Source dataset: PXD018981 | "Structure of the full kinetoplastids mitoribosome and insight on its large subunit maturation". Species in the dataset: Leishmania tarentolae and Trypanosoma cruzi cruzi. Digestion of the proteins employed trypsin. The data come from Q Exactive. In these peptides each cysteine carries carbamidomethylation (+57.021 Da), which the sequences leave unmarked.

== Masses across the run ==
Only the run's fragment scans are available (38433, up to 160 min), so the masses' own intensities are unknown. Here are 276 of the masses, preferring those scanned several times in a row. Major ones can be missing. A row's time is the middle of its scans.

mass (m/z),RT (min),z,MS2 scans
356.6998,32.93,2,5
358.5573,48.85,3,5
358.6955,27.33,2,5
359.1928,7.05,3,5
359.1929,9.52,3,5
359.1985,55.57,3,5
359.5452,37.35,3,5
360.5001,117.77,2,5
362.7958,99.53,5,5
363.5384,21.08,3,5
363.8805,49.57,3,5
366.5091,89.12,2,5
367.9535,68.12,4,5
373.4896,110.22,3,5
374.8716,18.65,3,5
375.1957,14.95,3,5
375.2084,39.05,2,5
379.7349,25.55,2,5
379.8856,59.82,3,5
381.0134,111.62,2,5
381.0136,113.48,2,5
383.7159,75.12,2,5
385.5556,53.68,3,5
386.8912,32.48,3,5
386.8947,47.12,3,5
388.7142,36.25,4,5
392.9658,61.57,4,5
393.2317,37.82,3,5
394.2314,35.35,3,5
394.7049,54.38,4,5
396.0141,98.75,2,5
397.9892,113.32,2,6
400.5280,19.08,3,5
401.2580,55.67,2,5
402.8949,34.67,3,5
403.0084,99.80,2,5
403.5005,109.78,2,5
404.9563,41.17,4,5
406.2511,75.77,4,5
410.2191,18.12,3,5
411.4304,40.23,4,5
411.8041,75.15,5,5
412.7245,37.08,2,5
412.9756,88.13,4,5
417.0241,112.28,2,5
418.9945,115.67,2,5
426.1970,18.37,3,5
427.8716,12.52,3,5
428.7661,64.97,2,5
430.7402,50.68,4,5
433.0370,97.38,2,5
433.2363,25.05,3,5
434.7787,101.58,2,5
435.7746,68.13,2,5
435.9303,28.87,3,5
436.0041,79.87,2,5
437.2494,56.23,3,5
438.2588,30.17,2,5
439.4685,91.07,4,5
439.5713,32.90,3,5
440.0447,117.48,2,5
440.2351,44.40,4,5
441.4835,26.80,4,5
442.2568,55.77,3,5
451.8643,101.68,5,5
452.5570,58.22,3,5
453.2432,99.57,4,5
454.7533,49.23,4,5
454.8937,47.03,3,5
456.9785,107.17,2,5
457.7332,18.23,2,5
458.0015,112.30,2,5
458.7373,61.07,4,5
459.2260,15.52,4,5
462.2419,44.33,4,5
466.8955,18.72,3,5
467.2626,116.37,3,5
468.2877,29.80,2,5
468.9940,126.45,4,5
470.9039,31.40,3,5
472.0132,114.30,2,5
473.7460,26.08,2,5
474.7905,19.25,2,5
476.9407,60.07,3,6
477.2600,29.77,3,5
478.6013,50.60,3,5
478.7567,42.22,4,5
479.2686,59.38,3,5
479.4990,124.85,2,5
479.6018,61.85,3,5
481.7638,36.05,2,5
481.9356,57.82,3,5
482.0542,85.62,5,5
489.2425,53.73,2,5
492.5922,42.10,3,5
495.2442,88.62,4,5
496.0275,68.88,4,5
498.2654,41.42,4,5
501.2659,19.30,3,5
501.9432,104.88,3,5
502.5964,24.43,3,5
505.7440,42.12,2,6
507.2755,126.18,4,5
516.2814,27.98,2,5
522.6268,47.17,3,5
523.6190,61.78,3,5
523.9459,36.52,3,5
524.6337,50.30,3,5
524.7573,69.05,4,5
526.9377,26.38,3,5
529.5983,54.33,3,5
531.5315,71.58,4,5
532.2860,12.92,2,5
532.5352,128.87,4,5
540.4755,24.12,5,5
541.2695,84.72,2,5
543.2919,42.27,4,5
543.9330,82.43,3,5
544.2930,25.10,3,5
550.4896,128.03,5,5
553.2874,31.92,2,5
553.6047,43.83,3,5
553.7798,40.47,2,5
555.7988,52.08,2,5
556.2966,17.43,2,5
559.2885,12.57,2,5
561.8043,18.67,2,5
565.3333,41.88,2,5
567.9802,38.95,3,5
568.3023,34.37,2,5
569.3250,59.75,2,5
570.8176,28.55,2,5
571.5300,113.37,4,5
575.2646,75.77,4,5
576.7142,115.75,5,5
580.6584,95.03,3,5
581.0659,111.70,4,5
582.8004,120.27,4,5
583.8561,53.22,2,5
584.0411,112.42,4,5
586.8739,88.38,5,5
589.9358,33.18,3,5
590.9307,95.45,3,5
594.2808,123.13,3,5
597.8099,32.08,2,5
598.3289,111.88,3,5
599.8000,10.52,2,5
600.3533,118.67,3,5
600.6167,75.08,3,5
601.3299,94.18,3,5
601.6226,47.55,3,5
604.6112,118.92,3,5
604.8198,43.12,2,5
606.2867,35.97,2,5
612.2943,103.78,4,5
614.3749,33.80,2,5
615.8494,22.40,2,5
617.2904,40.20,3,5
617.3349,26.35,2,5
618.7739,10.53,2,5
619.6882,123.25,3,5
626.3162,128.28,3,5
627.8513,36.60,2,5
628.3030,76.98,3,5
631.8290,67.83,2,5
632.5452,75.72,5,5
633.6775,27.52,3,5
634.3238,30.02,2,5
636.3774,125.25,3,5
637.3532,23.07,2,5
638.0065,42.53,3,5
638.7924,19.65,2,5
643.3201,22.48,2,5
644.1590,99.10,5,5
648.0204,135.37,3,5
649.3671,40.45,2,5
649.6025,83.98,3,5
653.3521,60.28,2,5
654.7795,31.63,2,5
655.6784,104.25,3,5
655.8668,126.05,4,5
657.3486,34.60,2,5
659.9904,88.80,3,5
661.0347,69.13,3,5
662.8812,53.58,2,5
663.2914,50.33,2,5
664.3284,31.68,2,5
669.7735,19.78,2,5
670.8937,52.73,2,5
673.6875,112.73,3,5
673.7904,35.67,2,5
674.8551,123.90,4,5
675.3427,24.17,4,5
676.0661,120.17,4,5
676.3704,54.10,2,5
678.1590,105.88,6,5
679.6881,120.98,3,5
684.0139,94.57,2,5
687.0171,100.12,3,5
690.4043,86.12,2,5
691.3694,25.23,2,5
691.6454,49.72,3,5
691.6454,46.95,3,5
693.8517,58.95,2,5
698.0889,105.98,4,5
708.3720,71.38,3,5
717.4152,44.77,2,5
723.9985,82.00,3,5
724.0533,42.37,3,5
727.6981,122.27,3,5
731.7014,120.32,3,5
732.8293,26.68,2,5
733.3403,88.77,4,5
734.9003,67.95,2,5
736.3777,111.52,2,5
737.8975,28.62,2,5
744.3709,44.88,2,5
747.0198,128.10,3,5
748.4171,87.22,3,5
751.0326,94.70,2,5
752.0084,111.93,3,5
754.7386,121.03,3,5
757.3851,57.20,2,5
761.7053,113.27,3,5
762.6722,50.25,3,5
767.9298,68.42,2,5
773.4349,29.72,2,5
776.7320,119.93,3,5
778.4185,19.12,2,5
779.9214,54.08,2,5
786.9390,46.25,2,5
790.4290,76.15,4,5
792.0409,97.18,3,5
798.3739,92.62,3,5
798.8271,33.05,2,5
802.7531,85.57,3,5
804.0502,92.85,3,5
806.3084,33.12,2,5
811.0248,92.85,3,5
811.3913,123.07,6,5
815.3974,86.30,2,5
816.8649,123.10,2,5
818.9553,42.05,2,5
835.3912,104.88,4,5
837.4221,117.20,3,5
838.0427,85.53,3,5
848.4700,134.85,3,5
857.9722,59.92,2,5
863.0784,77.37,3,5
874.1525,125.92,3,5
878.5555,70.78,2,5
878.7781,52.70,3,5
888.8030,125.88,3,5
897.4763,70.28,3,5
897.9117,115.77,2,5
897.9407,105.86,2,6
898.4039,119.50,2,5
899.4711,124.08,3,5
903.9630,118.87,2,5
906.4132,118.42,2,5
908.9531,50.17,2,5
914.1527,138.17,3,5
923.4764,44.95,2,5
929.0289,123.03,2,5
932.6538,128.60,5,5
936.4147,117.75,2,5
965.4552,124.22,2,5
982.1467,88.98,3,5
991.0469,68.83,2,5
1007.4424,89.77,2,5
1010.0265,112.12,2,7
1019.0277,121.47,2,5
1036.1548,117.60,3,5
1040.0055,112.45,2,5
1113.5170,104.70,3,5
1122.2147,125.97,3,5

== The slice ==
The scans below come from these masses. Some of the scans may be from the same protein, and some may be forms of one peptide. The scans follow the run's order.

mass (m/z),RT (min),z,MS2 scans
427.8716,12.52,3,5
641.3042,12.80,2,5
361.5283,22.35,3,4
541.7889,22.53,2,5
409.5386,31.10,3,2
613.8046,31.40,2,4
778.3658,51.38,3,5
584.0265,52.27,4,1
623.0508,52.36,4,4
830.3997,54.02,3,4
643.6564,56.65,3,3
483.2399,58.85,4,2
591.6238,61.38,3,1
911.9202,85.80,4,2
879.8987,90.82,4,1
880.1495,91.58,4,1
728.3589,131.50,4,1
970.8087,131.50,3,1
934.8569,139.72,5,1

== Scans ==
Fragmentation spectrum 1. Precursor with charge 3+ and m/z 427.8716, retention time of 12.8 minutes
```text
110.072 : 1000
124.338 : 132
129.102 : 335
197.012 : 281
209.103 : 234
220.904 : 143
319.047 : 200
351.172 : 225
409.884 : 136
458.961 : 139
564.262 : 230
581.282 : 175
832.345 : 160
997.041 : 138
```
Plausible peptides:
1. HAAAVMHSESGGK - probable, 90%
Peak identities:
- y6, 564.262
- y8, 832.345
- b2, 209.103
- b4, 351.172
- b6, 581.282
- y1-H2O, 129.102
- Imm-H, 110.072

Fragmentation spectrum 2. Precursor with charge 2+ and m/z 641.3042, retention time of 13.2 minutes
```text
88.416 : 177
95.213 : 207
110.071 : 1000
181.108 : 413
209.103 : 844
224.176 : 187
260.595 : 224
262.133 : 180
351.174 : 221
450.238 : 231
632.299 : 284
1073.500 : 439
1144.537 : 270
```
Plausible peptides:
1. HAAAVMHSESGGK - probable, 90%
Peak identities:
- y11, 1073.500
- y12, 1144.537
- b2, 209.103
- b4, 351.174
- b5, 450.238
- b3-H2O, 262.133
- a2, 181.108
- precursor-H2O++, 632.299
- Imm-H, 110.071

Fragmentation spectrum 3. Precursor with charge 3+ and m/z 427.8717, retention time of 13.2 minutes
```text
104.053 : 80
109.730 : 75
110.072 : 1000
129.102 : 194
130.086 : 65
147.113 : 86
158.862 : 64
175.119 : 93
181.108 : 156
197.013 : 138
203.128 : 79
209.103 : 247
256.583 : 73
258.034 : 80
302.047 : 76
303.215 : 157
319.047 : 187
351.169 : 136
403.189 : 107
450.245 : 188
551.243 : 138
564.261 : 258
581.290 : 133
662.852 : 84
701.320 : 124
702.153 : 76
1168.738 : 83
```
Same precursor as scan 1 and at about the same time. The peaks in common include that scan's b2, b6 and y6.
Plausible peptides:
1. HAAAVMHSESGGK - secure, 99%
Peak identities:
- y1, 147.113
- y6, 564.261
- y7, 701.320
- b2, 209.103
- b5, 450.245
- b6, 581.290
- b8++, 403.189
- y1-H2O, 129.102
- y1-NH3, 130.086
- a2, 181.108
- Imm-M, 104.053
- Imm-H, 110.072

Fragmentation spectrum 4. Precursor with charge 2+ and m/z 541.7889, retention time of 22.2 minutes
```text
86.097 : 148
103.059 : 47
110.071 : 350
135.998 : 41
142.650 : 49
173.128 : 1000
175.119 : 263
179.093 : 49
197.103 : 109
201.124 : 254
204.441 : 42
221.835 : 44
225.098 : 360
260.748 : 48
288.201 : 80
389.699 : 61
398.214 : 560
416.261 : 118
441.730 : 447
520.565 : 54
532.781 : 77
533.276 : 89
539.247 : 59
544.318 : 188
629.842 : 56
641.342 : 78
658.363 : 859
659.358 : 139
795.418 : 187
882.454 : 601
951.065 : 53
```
Plausible peptides:
1. SLSHNQQLR - secure, 99%
Peak identities:
- y1, 175.119
- y2, 288.201
- y3, 416.261
- y4, 544.318
- y5, 658.363
- y6, 795.418
- y6++, 398.214
- y7, 882.454
- y7++, 441.730
- b2, 201.124
- y5-NH3, 641.342
- y6-NH3++, 389.699
- a2, 173.128
- precursor-H2O++, 532.781
- precursor-NH3++, 533.276
- internal SH-CO, 197.103
- internal SH, 225.098
- Imm-L/I, 86.097
- Imm-H, 110.071

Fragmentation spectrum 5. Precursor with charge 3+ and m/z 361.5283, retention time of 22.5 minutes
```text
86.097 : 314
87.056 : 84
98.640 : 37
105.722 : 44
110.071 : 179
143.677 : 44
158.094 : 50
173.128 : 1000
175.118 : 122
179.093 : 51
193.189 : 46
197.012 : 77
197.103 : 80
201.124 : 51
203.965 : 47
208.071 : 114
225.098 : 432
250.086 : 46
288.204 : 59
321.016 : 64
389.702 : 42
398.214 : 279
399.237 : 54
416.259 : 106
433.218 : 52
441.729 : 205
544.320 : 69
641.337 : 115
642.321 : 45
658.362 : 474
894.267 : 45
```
Same neutral mass as scan 4, at another charge and at about the same time. Recurring here: that scan's b2, y1, y2, y3, y4, y5, y6++ and y7++.
Plausible peptides:
1. SLSHNQQLR - secure, 99%
Peak identities:
- y1, 175.118
- y2, 288.204
- y3, 416.259
- y4, 544.320
- y5, 658.362
- y6++, 398.214
- y7++, 441.729
- b2, 201.124
- y1-NH3, 158.094
- y3-NH3, 399.237
- y5-NH3, 641.337
- y6-NH3++, 389.702
- y7-NH3++, 433.218
- a2, 173.128
- internal SH-CO, 197.103
- internal SH, 225.098
- Imm-L/I, 86.097
- Imm-N, 87.056
- Imm-H, 110.071

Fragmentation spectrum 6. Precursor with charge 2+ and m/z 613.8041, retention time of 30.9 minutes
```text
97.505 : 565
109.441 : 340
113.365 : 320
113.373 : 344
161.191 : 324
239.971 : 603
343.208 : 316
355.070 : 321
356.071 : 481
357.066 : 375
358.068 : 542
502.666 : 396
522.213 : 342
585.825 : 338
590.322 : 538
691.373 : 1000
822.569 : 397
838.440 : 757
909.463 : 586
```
Plausible peptides:
1. TSEAFTGETKR - probable, 90%
Peak identities:
- y5, 590.322
- y6, 691.373
- y7, 838.440
- y8, 909.463

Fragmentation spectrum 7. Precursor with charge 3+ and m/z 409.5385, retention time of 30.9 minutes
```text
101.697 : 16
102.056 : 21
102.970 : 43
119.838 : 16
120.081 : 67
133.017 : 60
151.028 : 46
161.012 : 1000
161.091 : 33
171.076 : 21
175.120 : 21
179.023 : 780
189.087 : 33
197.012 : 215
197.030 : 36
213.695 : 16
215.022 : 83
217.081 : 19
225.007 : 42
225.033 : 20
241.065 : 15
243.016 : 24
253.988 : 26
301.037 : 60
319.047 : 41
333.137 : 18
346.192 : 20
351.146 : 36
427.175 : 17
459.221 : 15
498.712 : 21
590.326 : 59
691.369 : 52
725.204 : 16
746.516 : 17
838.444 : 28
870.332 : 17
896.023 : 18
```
The same neutral mass as scan 6, at another charge and at about the same time. Shared peaks include scan 6's y5, y6 and y7.
Plausible peptides:
1. TSEAFTGETKR - probable, 90%
Peak identities:
- y1, 175.120
- y5, 590.326
- y6, 691.369
- y6++, 346.192
- y7, 838.444
- b2, 189.087
- b2-H2O, 171.076
- a2, 161.091
- Imm-E, 102.056
- Imm-F, 120.081

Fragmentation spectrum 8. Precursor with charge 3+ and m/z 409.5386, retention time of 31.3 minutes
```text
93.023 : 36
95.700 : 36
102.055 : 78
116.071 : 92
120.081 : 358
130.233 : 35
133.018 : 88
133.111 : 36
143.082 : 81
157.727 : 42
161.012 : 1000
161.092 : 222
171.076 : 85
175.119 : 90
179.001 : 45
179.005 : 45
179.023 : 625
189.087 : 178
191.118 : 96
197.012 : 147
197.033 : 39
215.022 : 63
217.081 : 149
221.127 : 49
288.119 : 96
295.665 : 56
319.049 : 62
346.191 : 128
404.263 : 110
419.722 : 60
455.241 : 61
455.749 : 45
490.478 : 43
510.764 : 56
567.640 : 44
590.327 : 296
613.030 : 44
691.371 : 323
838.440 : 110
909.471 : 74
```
Same precursor as scan 7 and at about the same time. Shared peaks include scan 7's b2, y1, y5, y6, y6++ and y7.
Plausible peptides:
1. TSEAFTGETKR - secure, 99%
Peak identities:
- y1, 175.119
- y3, 404.263
- y5, 590.327
- y5++, 295.665
- y6, 691.371
- y6++, 346.191
- y7, 838.440
- y7++, 419.722
- y8, 909.471
- y8++, 455.241
- b2, 189.087
- y9-H2O++, 510.764
- b2-H2O, 171.076
- a2, 161.092
- internal SE, 217.081
- internal SEA, 288.119
- Imm-E, 102.055
- Imm-F, 120.081

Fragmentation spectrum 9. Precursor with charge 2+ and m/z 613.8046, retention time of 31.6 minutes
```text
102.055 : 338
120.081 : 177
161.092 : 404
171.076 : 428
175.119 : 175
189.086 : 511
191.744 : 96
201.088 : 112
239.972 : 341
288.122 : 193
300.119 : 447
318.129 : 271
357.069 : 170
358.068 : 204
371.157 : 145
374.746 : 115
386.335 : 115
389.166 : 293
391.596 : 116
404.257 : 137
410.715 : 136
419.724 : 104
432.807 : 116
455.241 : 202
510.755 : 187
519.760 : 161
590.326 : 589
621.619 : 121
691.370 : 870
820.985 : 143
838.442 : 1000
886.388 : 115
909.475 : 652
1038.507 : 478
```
The same neutral mass as scan 8, in a different charge state and at about the same time. Recurring here: that scan's y1, y3, y5, y6, y7, y7++, y8 and y8++.
Plausible peptides:
1. TSEAFTGETKR - secure, 99%
Peak identities:
- y1, 175.119
- y3, 404.257
- y5, 590.326
- y6, 691.370
- y7, 838.442
- y7++, 419.724
- y8, 909.475
- y8++, 455.241
- y9, 1038.507
- y9++, 519.760
- b2, 189.086
- b3, 318.129
- b4, 389.166
- y7-H2O++, 410.715
- y9-H2O++, 510.755
- b2-H2O, 171.076
- b3-H2O, 300.119
- b4-H2O, 371.157
- a2, 161.092
- Imm-E, 102.055
- Imm-F, 120.081

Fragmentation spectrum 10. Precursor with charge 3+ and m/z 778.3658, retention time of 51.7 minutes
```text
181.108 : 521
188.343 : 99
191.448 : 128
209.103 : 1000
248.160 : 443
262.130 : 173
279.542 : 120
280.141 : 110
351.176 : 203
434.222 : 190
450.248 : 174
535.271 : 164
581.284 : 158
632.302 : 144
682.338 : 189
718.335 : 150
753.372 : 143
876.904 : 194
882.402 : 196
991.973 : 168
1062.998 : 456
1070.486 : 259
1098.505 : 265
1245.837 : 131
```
Against scan 2, this peptide measures about 1051.48 Da heavier. Recurring here: scan 2's b2, b4 and b5.
Plausible peptides:
1. HAAAVMHSESGGKTSEAFTGETK - secure, 99%
Peak identities:
- y2, 248.160
- y4, 434.222
- y5, 535.271
- y6, 682.338
- y7, 753.372
- y10, 1070.486
- y17++, 876.904
- y19++, 991.973
- y21++, 1062.998
- y22++, 1098.505
- b2, 209.103
- b3, 280.141
- b4, 351.176
- b5, 450.248
- b6, 581.284
- b7, 718.335
- b13++, 632.302
- b3-H2O, 262.130
- a2, 181.108

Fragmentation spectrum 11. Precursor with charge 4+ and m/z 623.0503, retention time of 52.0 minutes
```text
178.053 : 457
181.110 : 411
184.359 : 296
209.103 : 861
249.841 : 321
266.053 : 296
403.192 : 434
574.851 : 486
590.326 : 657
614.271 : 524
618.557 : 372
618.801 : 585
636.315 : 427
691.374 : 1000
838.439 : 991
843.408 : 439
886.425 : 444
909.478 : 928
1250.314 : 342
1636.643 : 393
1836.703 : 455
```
Relative to scan 10, the neutral mass is about 156.10 Da heavier. Shared peaks include scan 10's b2. Moved by the same mass: scan 10's y4 to 590.326 (y5 here), y5 to 691.374 (y6 here), y6 to 838.439 (y7 here), y7 to 909.478 (y8 here).
Plausible peptides:
1. HAAAVMHSESGGKTSEAFTGETKR - probable, 90%
Peak identities:
- y5, 590.326
- y6, 691.374
- y7, 838.439
- y8, 909.478
- y17++, 886.425
- b2, 209.103
- b8++, 403.192
- a2, 181.110

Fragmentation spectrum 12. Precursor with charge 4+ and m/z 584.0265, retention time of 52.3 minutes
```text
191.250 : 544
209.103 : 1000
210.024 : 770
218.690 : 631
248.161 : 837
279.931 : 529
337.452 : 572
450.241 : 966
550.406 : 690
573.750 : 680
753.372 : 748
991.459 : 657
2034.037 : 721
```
Same neutral mass as scan 10, at another charge. Shared peaks include scan 10's b2, b5, y2 and y7.
Plausible peptides:
1. HAAAVMHSESGGKTSEAFTGETK - uncertain, 60%
Peak identities:
- y2, 248.161
- y7, 753.372
- b2, 209.103
- b5, 450.241

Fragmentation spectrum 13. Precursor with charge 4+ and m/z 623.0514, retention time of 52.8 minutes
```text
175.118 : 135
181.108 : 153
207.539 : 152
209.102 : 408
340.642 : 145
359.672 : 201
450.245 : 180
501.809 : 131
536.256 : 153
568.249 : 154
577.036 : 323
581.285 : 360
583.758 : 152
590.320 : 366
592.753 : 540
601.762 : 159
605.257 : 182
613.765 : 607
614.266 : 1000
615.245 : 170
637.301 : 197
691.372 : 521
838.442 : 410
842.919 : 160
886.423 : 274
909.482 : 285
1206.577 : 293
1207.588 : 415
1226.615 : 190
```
Same precursor as scan 11. The peaks in common include that scan's b2, y5, y6, y7, y8 and y17++.
Plausible peptides:
1. HAAAVMHSESGGKTSEAFTGETKR - secure, 99%
Peak identities:
- y1, 175.118
- y5, 590.320
- y6, 691.372
- y7, 838.442
- y8, 909.482
- y11, 1226.615
- y16++, 842.919
- y17++, 886.423
- b2, 209.102
- b5, 450.245
- b6, 581.285
- b7++, 359.672
- b12++, 568.249
- a2, 181.108

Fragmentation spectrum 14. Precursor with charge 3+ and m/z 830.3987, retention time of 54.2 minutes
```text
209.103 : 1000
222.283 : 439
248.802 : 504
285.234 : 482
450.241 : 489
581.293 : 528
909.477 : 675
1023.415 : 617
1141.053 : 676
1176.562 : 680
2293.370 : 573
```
The same neutral mass as scan 13, at another charge. The peaks in common include scan 13's b2, b5, b6 and y8.
Plausible peptides:
1. HAAAVMHSESGGKTSEAFTGETKR - uncertain, 60%
Peak identities:
- y8, 909.477
- y22++, 1141.053
- y23++, 1176.562
- b2, 209.103
- b5, 450.241
- b6, 581.293

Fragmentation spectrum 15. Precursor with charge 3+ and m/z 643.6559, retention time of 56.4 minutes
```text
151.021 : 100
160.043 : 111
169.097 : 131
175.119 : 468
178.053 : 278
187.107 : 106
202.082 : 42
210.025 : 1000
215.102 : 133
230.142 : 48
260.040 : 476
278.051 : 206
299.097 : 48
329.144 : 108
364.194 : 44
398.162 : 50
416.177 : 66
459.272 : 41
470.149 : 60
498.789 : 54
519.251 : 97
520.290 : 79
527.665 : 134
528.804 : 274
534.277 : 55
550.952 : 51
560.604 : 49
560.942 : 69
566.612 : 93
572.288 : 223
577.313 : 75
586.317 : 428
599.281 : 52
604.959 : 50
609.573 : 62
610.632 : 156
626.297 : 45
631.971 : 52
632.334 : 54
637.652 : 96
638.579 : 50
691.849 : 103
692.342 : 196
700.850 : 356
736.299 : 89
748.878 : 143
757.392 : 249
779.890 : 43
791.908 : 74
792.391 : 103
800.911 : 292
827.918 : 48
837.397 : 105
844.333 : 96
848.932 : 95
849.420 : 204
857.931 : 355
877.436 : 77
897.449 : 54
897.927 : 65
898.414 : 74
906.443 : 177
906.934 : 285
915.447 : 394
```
Plausible peptides:
1. VDNSLNDDAIRQEQRR - secure, 99%
Peak identities:
- y1, 175.119
- y3++, 230.142
- y8++, 528.804
- y9++, 586.317
- y11++, 700.850
- y12++, 757.392
- y13++, 800.911
- y13+++, 534.277
- y14++, 857.931
- y14+++, 572.288
- y15++, 915.447
- y15+++, 610.632
- b2, 215.102
- b3, 329.144
- b4, 416.177
- y8-NH3++, 520.290
- y9-H2O++, 577.313
- y11-H2O++, 691.849
- y11-NH3++, 692.342
- y12-NH3++, 748.878
- y13-H2O++, 791.908
- y13-NH3++, 792.391
- y14-H2O++, 848.932
- y14-NH3++, 849.420
- y15-H2O++, 906.443
- y15-NH3++, 906.934
- b4-H2O, 398.162
- a2, 187.107
- precursor-H2O+++, 637.652
- internal NS, 202.082

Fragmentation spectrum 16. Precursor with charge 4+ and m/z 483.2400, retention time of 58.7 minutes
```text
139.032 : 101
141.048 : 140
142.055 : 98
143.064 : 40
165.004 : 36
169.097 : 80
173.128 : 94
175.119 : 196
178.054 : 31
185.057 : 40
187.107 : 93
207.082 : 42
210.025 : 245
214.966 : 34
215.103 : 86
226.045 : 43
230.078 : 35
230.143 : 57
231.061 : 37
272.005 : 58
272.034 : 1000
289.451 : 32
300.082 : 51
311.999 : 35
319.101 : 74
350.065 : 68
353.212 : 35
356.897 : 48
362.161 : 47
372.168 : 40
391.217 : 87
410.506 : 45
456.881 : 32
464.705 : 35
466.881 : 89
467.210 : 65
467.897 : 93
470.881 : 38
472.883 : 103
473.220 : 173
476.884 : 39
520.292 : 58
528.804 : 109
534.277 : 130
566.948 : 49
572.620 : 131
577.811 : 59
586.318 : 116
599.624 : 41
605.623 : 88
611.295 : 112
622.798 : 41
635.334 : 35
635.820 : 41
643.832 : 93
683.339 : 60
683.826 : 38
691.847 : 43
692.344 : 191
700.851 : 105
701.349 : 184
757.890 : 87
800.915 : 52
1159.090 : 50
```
Against scan 15, the neutral mass is about 0.99 Da heavier. The peaks in common include that scan's b2, y1, y3++, y8++ and y9++. Moved by the same mass, divided by the ion's charge: scan 15's y11++ to 701.349, y12++ to 757.890, y14+++ to 572.620.
Plausible peptides:
1. VDNSLN(deam)DDAIRQEQRR - favoured, 70%
2. VDN(deam)SLNDDAIRQEQRR - outside chance, 30%
Positional isomers that this scan does not fully resolve.
Peak identities, taking the likeliest candidate:
- y1, 175.119
- y3++, 230.143
- y8++, 528.804
- y9++, 586.318
- y9+++, 391.217
- y10++, 643.832
- y11++, 701.349
- y11+++, 467.897
- y12++, 757.890
- y14+++, 572.620
- b2, 215.103
- y8-NH3++, 520.292
- y9-NH3++, 577.811
- y11-H2O++, 692.344
- a2, 187.107

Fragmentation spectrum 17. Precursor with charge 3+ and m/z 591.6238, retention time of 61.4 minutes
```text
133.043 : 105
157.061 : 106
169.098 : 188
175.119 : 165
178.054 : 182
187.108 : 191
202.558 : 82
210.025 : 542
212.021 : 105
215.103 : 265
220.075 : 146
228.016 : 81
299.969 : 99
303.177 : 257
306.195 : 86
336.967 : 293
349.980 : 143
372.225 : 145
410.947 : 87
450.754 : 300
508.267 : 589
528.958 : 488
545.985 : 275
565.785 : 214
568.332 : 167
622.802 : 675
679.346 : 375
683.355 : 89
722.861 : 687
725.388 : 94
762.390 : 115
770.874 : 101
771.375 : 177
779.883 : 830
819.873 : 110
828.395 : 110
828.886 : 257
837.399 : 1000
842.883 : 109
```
Relative to scan 15, the neutral mass is about 156.10 Da lighter. Shared peaks include scan 15's b2 and y1. Moved by the same mass, divided by the ion's charge: that scan's y8++ to 450.754 (y7++ here), y9++ to 508.267 (y8++ here), y11++ to 622.802 (y10++ here), y12++ to 679.346 (y11++ here), y13++ to 722.861 (y12++ here).
Plausible peptides:
1. VDNSLNDDAIRQEQR - secure, 99%
Peak identities:
- y1, 175.119
- y2, 303.177
- y7++, 450.754
- y8++, 508.267
- y9++, 565.785
- y10++, 622.802
- y11++, 679.346
- y12++, 722.861
- y13++, 779.883
- y14++, 837.399
- b2, 215.103
- y13-H2O++, 770.874
- y13-NH3++, 771.375
- y14-H2O++, 828.395
- y14-NH3++, 828.886
- a2, 187.108

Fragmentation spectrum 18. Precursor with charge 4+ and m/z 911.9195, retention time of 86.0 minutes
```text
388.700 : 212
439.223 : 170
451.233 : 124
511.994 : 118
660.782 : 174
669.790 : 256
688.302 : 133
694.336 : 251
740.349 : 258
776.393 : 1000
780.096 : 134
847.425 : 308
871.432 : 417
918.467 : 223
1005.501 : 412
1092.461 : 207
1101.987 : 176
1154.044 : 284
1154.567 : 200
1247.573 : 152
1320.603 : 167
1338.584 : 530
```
Plausible peptides:
1. KGHPSPSGADMDSAPPSSHAEGTPVGGQSAAPLDFER - uncertain, 60%
Peak identities:
- y3, 451.233
- y6, 776.393
- y6++, 388.700
- y7, 847.425
- y8, 918.467
- y9, 1005.501
- y23++, 1154.044
- b14, 1338.584
- b14++, 669.790
- b28++, 1320.603
- b14-H2O++, 660.782
- b23-H2O++, 1092.461
- b27-H2O++, 1247.573

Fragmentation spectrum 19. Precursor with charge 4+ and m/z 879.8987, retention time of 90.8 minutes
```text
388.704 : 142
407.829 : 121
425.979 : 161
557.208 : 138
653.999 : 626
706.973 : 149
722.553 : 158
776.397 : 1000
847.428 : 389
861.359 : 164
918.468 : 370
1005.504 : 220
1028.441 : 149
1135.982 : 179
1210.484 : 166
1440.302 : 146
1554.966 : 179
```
Plausible peptides:
1. GHPSPSGADMDSAPPSSHAEGTPVGGQSAAPLDFER - uncertain, 60%
Peak identities:
- y6, 776.397
- y6++, 388.704
- y7, 847.428
- y8, 918.468
- y9, 1005.504
- b13, 1210.484
- b22-H2O++, 1028.441

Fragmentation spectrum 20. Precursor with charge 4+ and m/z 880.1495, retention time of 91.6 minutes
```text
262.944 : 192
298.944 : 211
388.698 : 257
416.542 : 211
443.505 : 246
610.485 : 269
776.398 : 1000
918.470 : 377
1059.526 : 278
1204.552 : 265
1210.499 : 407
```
Plausible peptides:
1. GHPSPSGADMDSAPPSSHAEGTPVGGQSAAPLDFER selected as M+1 - uncertain, 60%
Peak identities:
- y6, 776.398
- y6++, 388.698
- y8, 918.470
- b13, 1210.499

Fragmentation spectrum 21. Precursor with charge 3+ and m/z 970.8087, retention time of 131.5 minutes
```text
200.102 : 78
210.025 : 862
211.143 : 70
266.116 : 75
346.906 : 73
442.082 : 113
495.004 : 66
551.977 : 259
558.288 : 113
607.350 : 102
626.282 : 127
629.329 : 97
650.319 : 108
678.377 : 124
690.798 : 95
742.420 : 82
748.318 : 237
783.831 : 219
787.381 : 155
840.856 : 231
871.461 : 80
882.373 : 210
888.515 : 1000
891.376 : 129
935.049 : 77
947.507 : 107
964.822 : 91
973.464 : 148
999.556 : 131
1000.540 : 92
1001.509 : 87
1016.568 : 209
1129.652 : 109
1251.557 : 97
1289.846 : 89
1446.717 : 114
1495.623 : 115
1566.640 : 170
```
Plausible peptides:
1. AQAHLEHWYDEDANTLQPLAFEALK - secure, 99%
Peak identities:
- y5, 607.350
- y6, 678.377
- y8, 888.515
- y9, 1016.568
- y10, 1129.652
- b2, 200.102
- b6, 650.319
- b7, 787.381
- b8, 973.464
- b10, 1251.557
- b10++, 626.282
- b11++, 690.798
- b12, 1495.623
- b12++, 748.318
- b13, 1566.640
- b13++, 783.831
- b14++, 840.856
- b15++, 891.376
- y9-NH3, 999.556
- b15-H2O++, 882.373
- precursor-H2O+++, 964.822
- internal PL, 211.143
- internal PLAFE, 558.288
- internal PLAFEA, 629.329

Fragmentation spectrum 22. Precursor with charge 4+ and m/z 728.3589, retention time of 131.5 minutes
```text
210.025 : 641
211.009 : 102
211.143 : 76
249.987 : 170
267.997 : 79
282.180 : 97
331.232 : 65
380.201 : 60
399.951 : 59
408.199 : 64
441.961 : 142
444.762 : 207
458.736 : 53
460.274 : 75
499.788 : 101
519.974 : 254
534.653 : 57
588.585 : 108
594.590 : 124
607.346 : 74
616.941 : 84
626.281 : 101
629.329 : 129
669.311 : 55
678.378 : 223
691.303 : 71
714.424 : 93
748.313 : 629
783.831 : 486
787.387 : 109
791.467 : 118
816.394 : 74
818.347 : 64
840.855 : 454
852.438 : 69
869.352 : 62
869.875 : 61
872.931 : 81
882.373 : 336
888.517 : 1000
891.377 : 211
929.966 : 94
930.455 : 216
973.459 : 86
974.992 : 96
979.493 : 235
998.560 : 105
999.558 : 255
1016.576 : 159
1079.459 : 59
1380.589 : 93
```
The same neutral mass as scan 21, at another charge and at about the same time. The peaks in common include scan 21's b12++, b13++, b14++, b15++, y5, y6, y8 and y9.
Plausible peptides:
1. AQAHLEHWYDEDANTLQPLAFEALK - secure, 99%
Peak identities:
- y3, 331.232
- y4, 460.274
- y5, 607.346
- y6, 678.378
- y7, 791.467
- y8, 888.517
- y8++, 444.762
- y9, 1016.576
- b4, 408.199
- b7, 787.387
- b8, 973.459
- b10++, 626.281
- b11, 1380.589
- b12++, 748.313
- b13++, 783.831
- b14++, 840.855
- b15++, 891.377
- b15+++, 594.590
- y9-H2O, 998.560
- y9-NH3, 999.558
- y9-H2O++, 499.788
- b15-H2O++, 882.373
- a4, 380.201
- internal PL, 211.143
- internal PLA, 282.180
- internal PLAFEA, 629.329

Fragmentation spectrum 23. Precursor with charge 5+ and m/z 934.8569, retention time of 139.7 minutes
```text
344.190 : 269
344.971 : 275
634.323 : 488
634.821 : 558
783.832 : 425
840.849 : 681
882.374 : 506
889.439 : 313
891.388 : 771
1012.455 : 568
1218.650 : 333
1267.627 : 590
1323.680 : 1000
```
Plausible peptides:
1. AQAHLEHWYDEDANTLQPLAFEALKHEAATPWMQFVQFGK selected as M+2 - uncertain, 55%
Peak identities:
- y10, 1267.627
- y10++, 634.323
- y23++, 1323.680
- b13++, 783.832
- b14++, 840.849
- b15++, 891.388
- b15-H2O++, 882.374
- y10++ isotope, 634.821

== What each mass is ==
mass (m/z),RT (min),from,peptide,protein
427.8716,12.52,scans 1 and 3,HAAAVMHSESGGK,Uncharacterized protein (A0A2V2XI05)
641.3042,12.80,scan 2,HAAAVMHSESGGK,Uncharacterized protein (A0A2V2XI05)
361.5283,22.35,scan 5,SLSHNQQLR,Uncharacterized protein (A0A2V2XI05)
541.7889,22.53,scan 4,SLSHNQQLR,Uncharacterized protein (A0A2V2XI05)
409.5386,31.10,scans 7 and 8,TSEAFTGETKR,Uncharacterized protein (A0A2V2XI05)
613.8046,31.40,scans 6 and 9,TSEAFTGETKR,Uncharacterized protein (A0A2V2XI05)
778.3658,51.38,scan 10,HAAAVMHSESGGKTSEAFTGETK,Uncharacterized protein (A0A2V2XI05)
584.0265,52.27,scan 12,HAAAVMHSESGGKTSEAFTGETK (uncertain),"Uncharacterized protein (A0A2V2XI05), if the peptide is right"
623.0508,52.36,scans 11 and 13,HAAAVMHSESGGKTSEAFTGETKR,Uncharacterized protein (A0A2V2XI05)
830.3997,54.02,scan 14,HAAAVMHSESGGKTSEAFTGETKR (uncertain),"Uncharacterized protein (A0A2V2XI05), if the peptide is right"
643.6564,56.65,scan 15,VDNSLNDDAIRQEQRR,Uncharacterized protein (A0A2V2XI05)
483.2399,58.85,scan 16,VDNSLN(deam)DDAIRQEQRR (site uncertain),Uncharacterized protein (A0A2V2XI05)
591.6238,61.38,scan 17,VDNSLNDDAIRQEQR,Uncharacterized protein (A0A2V2XI05)
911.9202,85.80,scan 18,KGHPSPSGADMDSAPPSSHAEGTPVGGQSAAPLDFER (uncertain),"Uncharacterized protein (A0A2V2XI05), if the peptide is right"
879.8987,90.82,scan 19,GHPSPSGADMDSAPPSSHAEGTPVGGQSAAPLDFER (uncertain),"Uncharacterized protein (A0A2V2XI05), if the peptide is right"
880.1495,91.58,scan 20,GHPSPSGADMDSAPPSSHAEGTPVGGQSAAPLDFER selected as M+1 (uncertain),"Uncharacterized protein (A0A2V2XI05), if the peptide is right"
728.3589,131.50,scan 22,AQAHLEHWYDEDANTLQPLAFEALK,Uncharacterized protein (A0A2V2XI05)
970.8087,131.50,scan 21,AQAHLEHWYDEDANTLQPLAFEALK,Uncharacterized protein (A0A2V2XI05)
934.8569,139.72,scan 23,AQAHLEHWYDEDANTLQPLAFEALKHEAATPWMQFVQFGK selected as M+2 (uncertain),"Uncharacterized protein (A0A2V2XI05), if the peptide is right"

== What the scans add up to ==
- Scans 1, 2, 3, 4, 5, 6, 7, 8, 9, 10, 11, 13, 15, 16, 17, 21 and 22: 8 peptides of Uncharacterized protein (C3747_13g43, A0A2V2XI05, Trypanosoma cruzi). These scans cover residues 128-161, 179-202 and 246-261 of its 314 residues. Scans 12, 14, 18, 19, 20 and 23 may belong here too.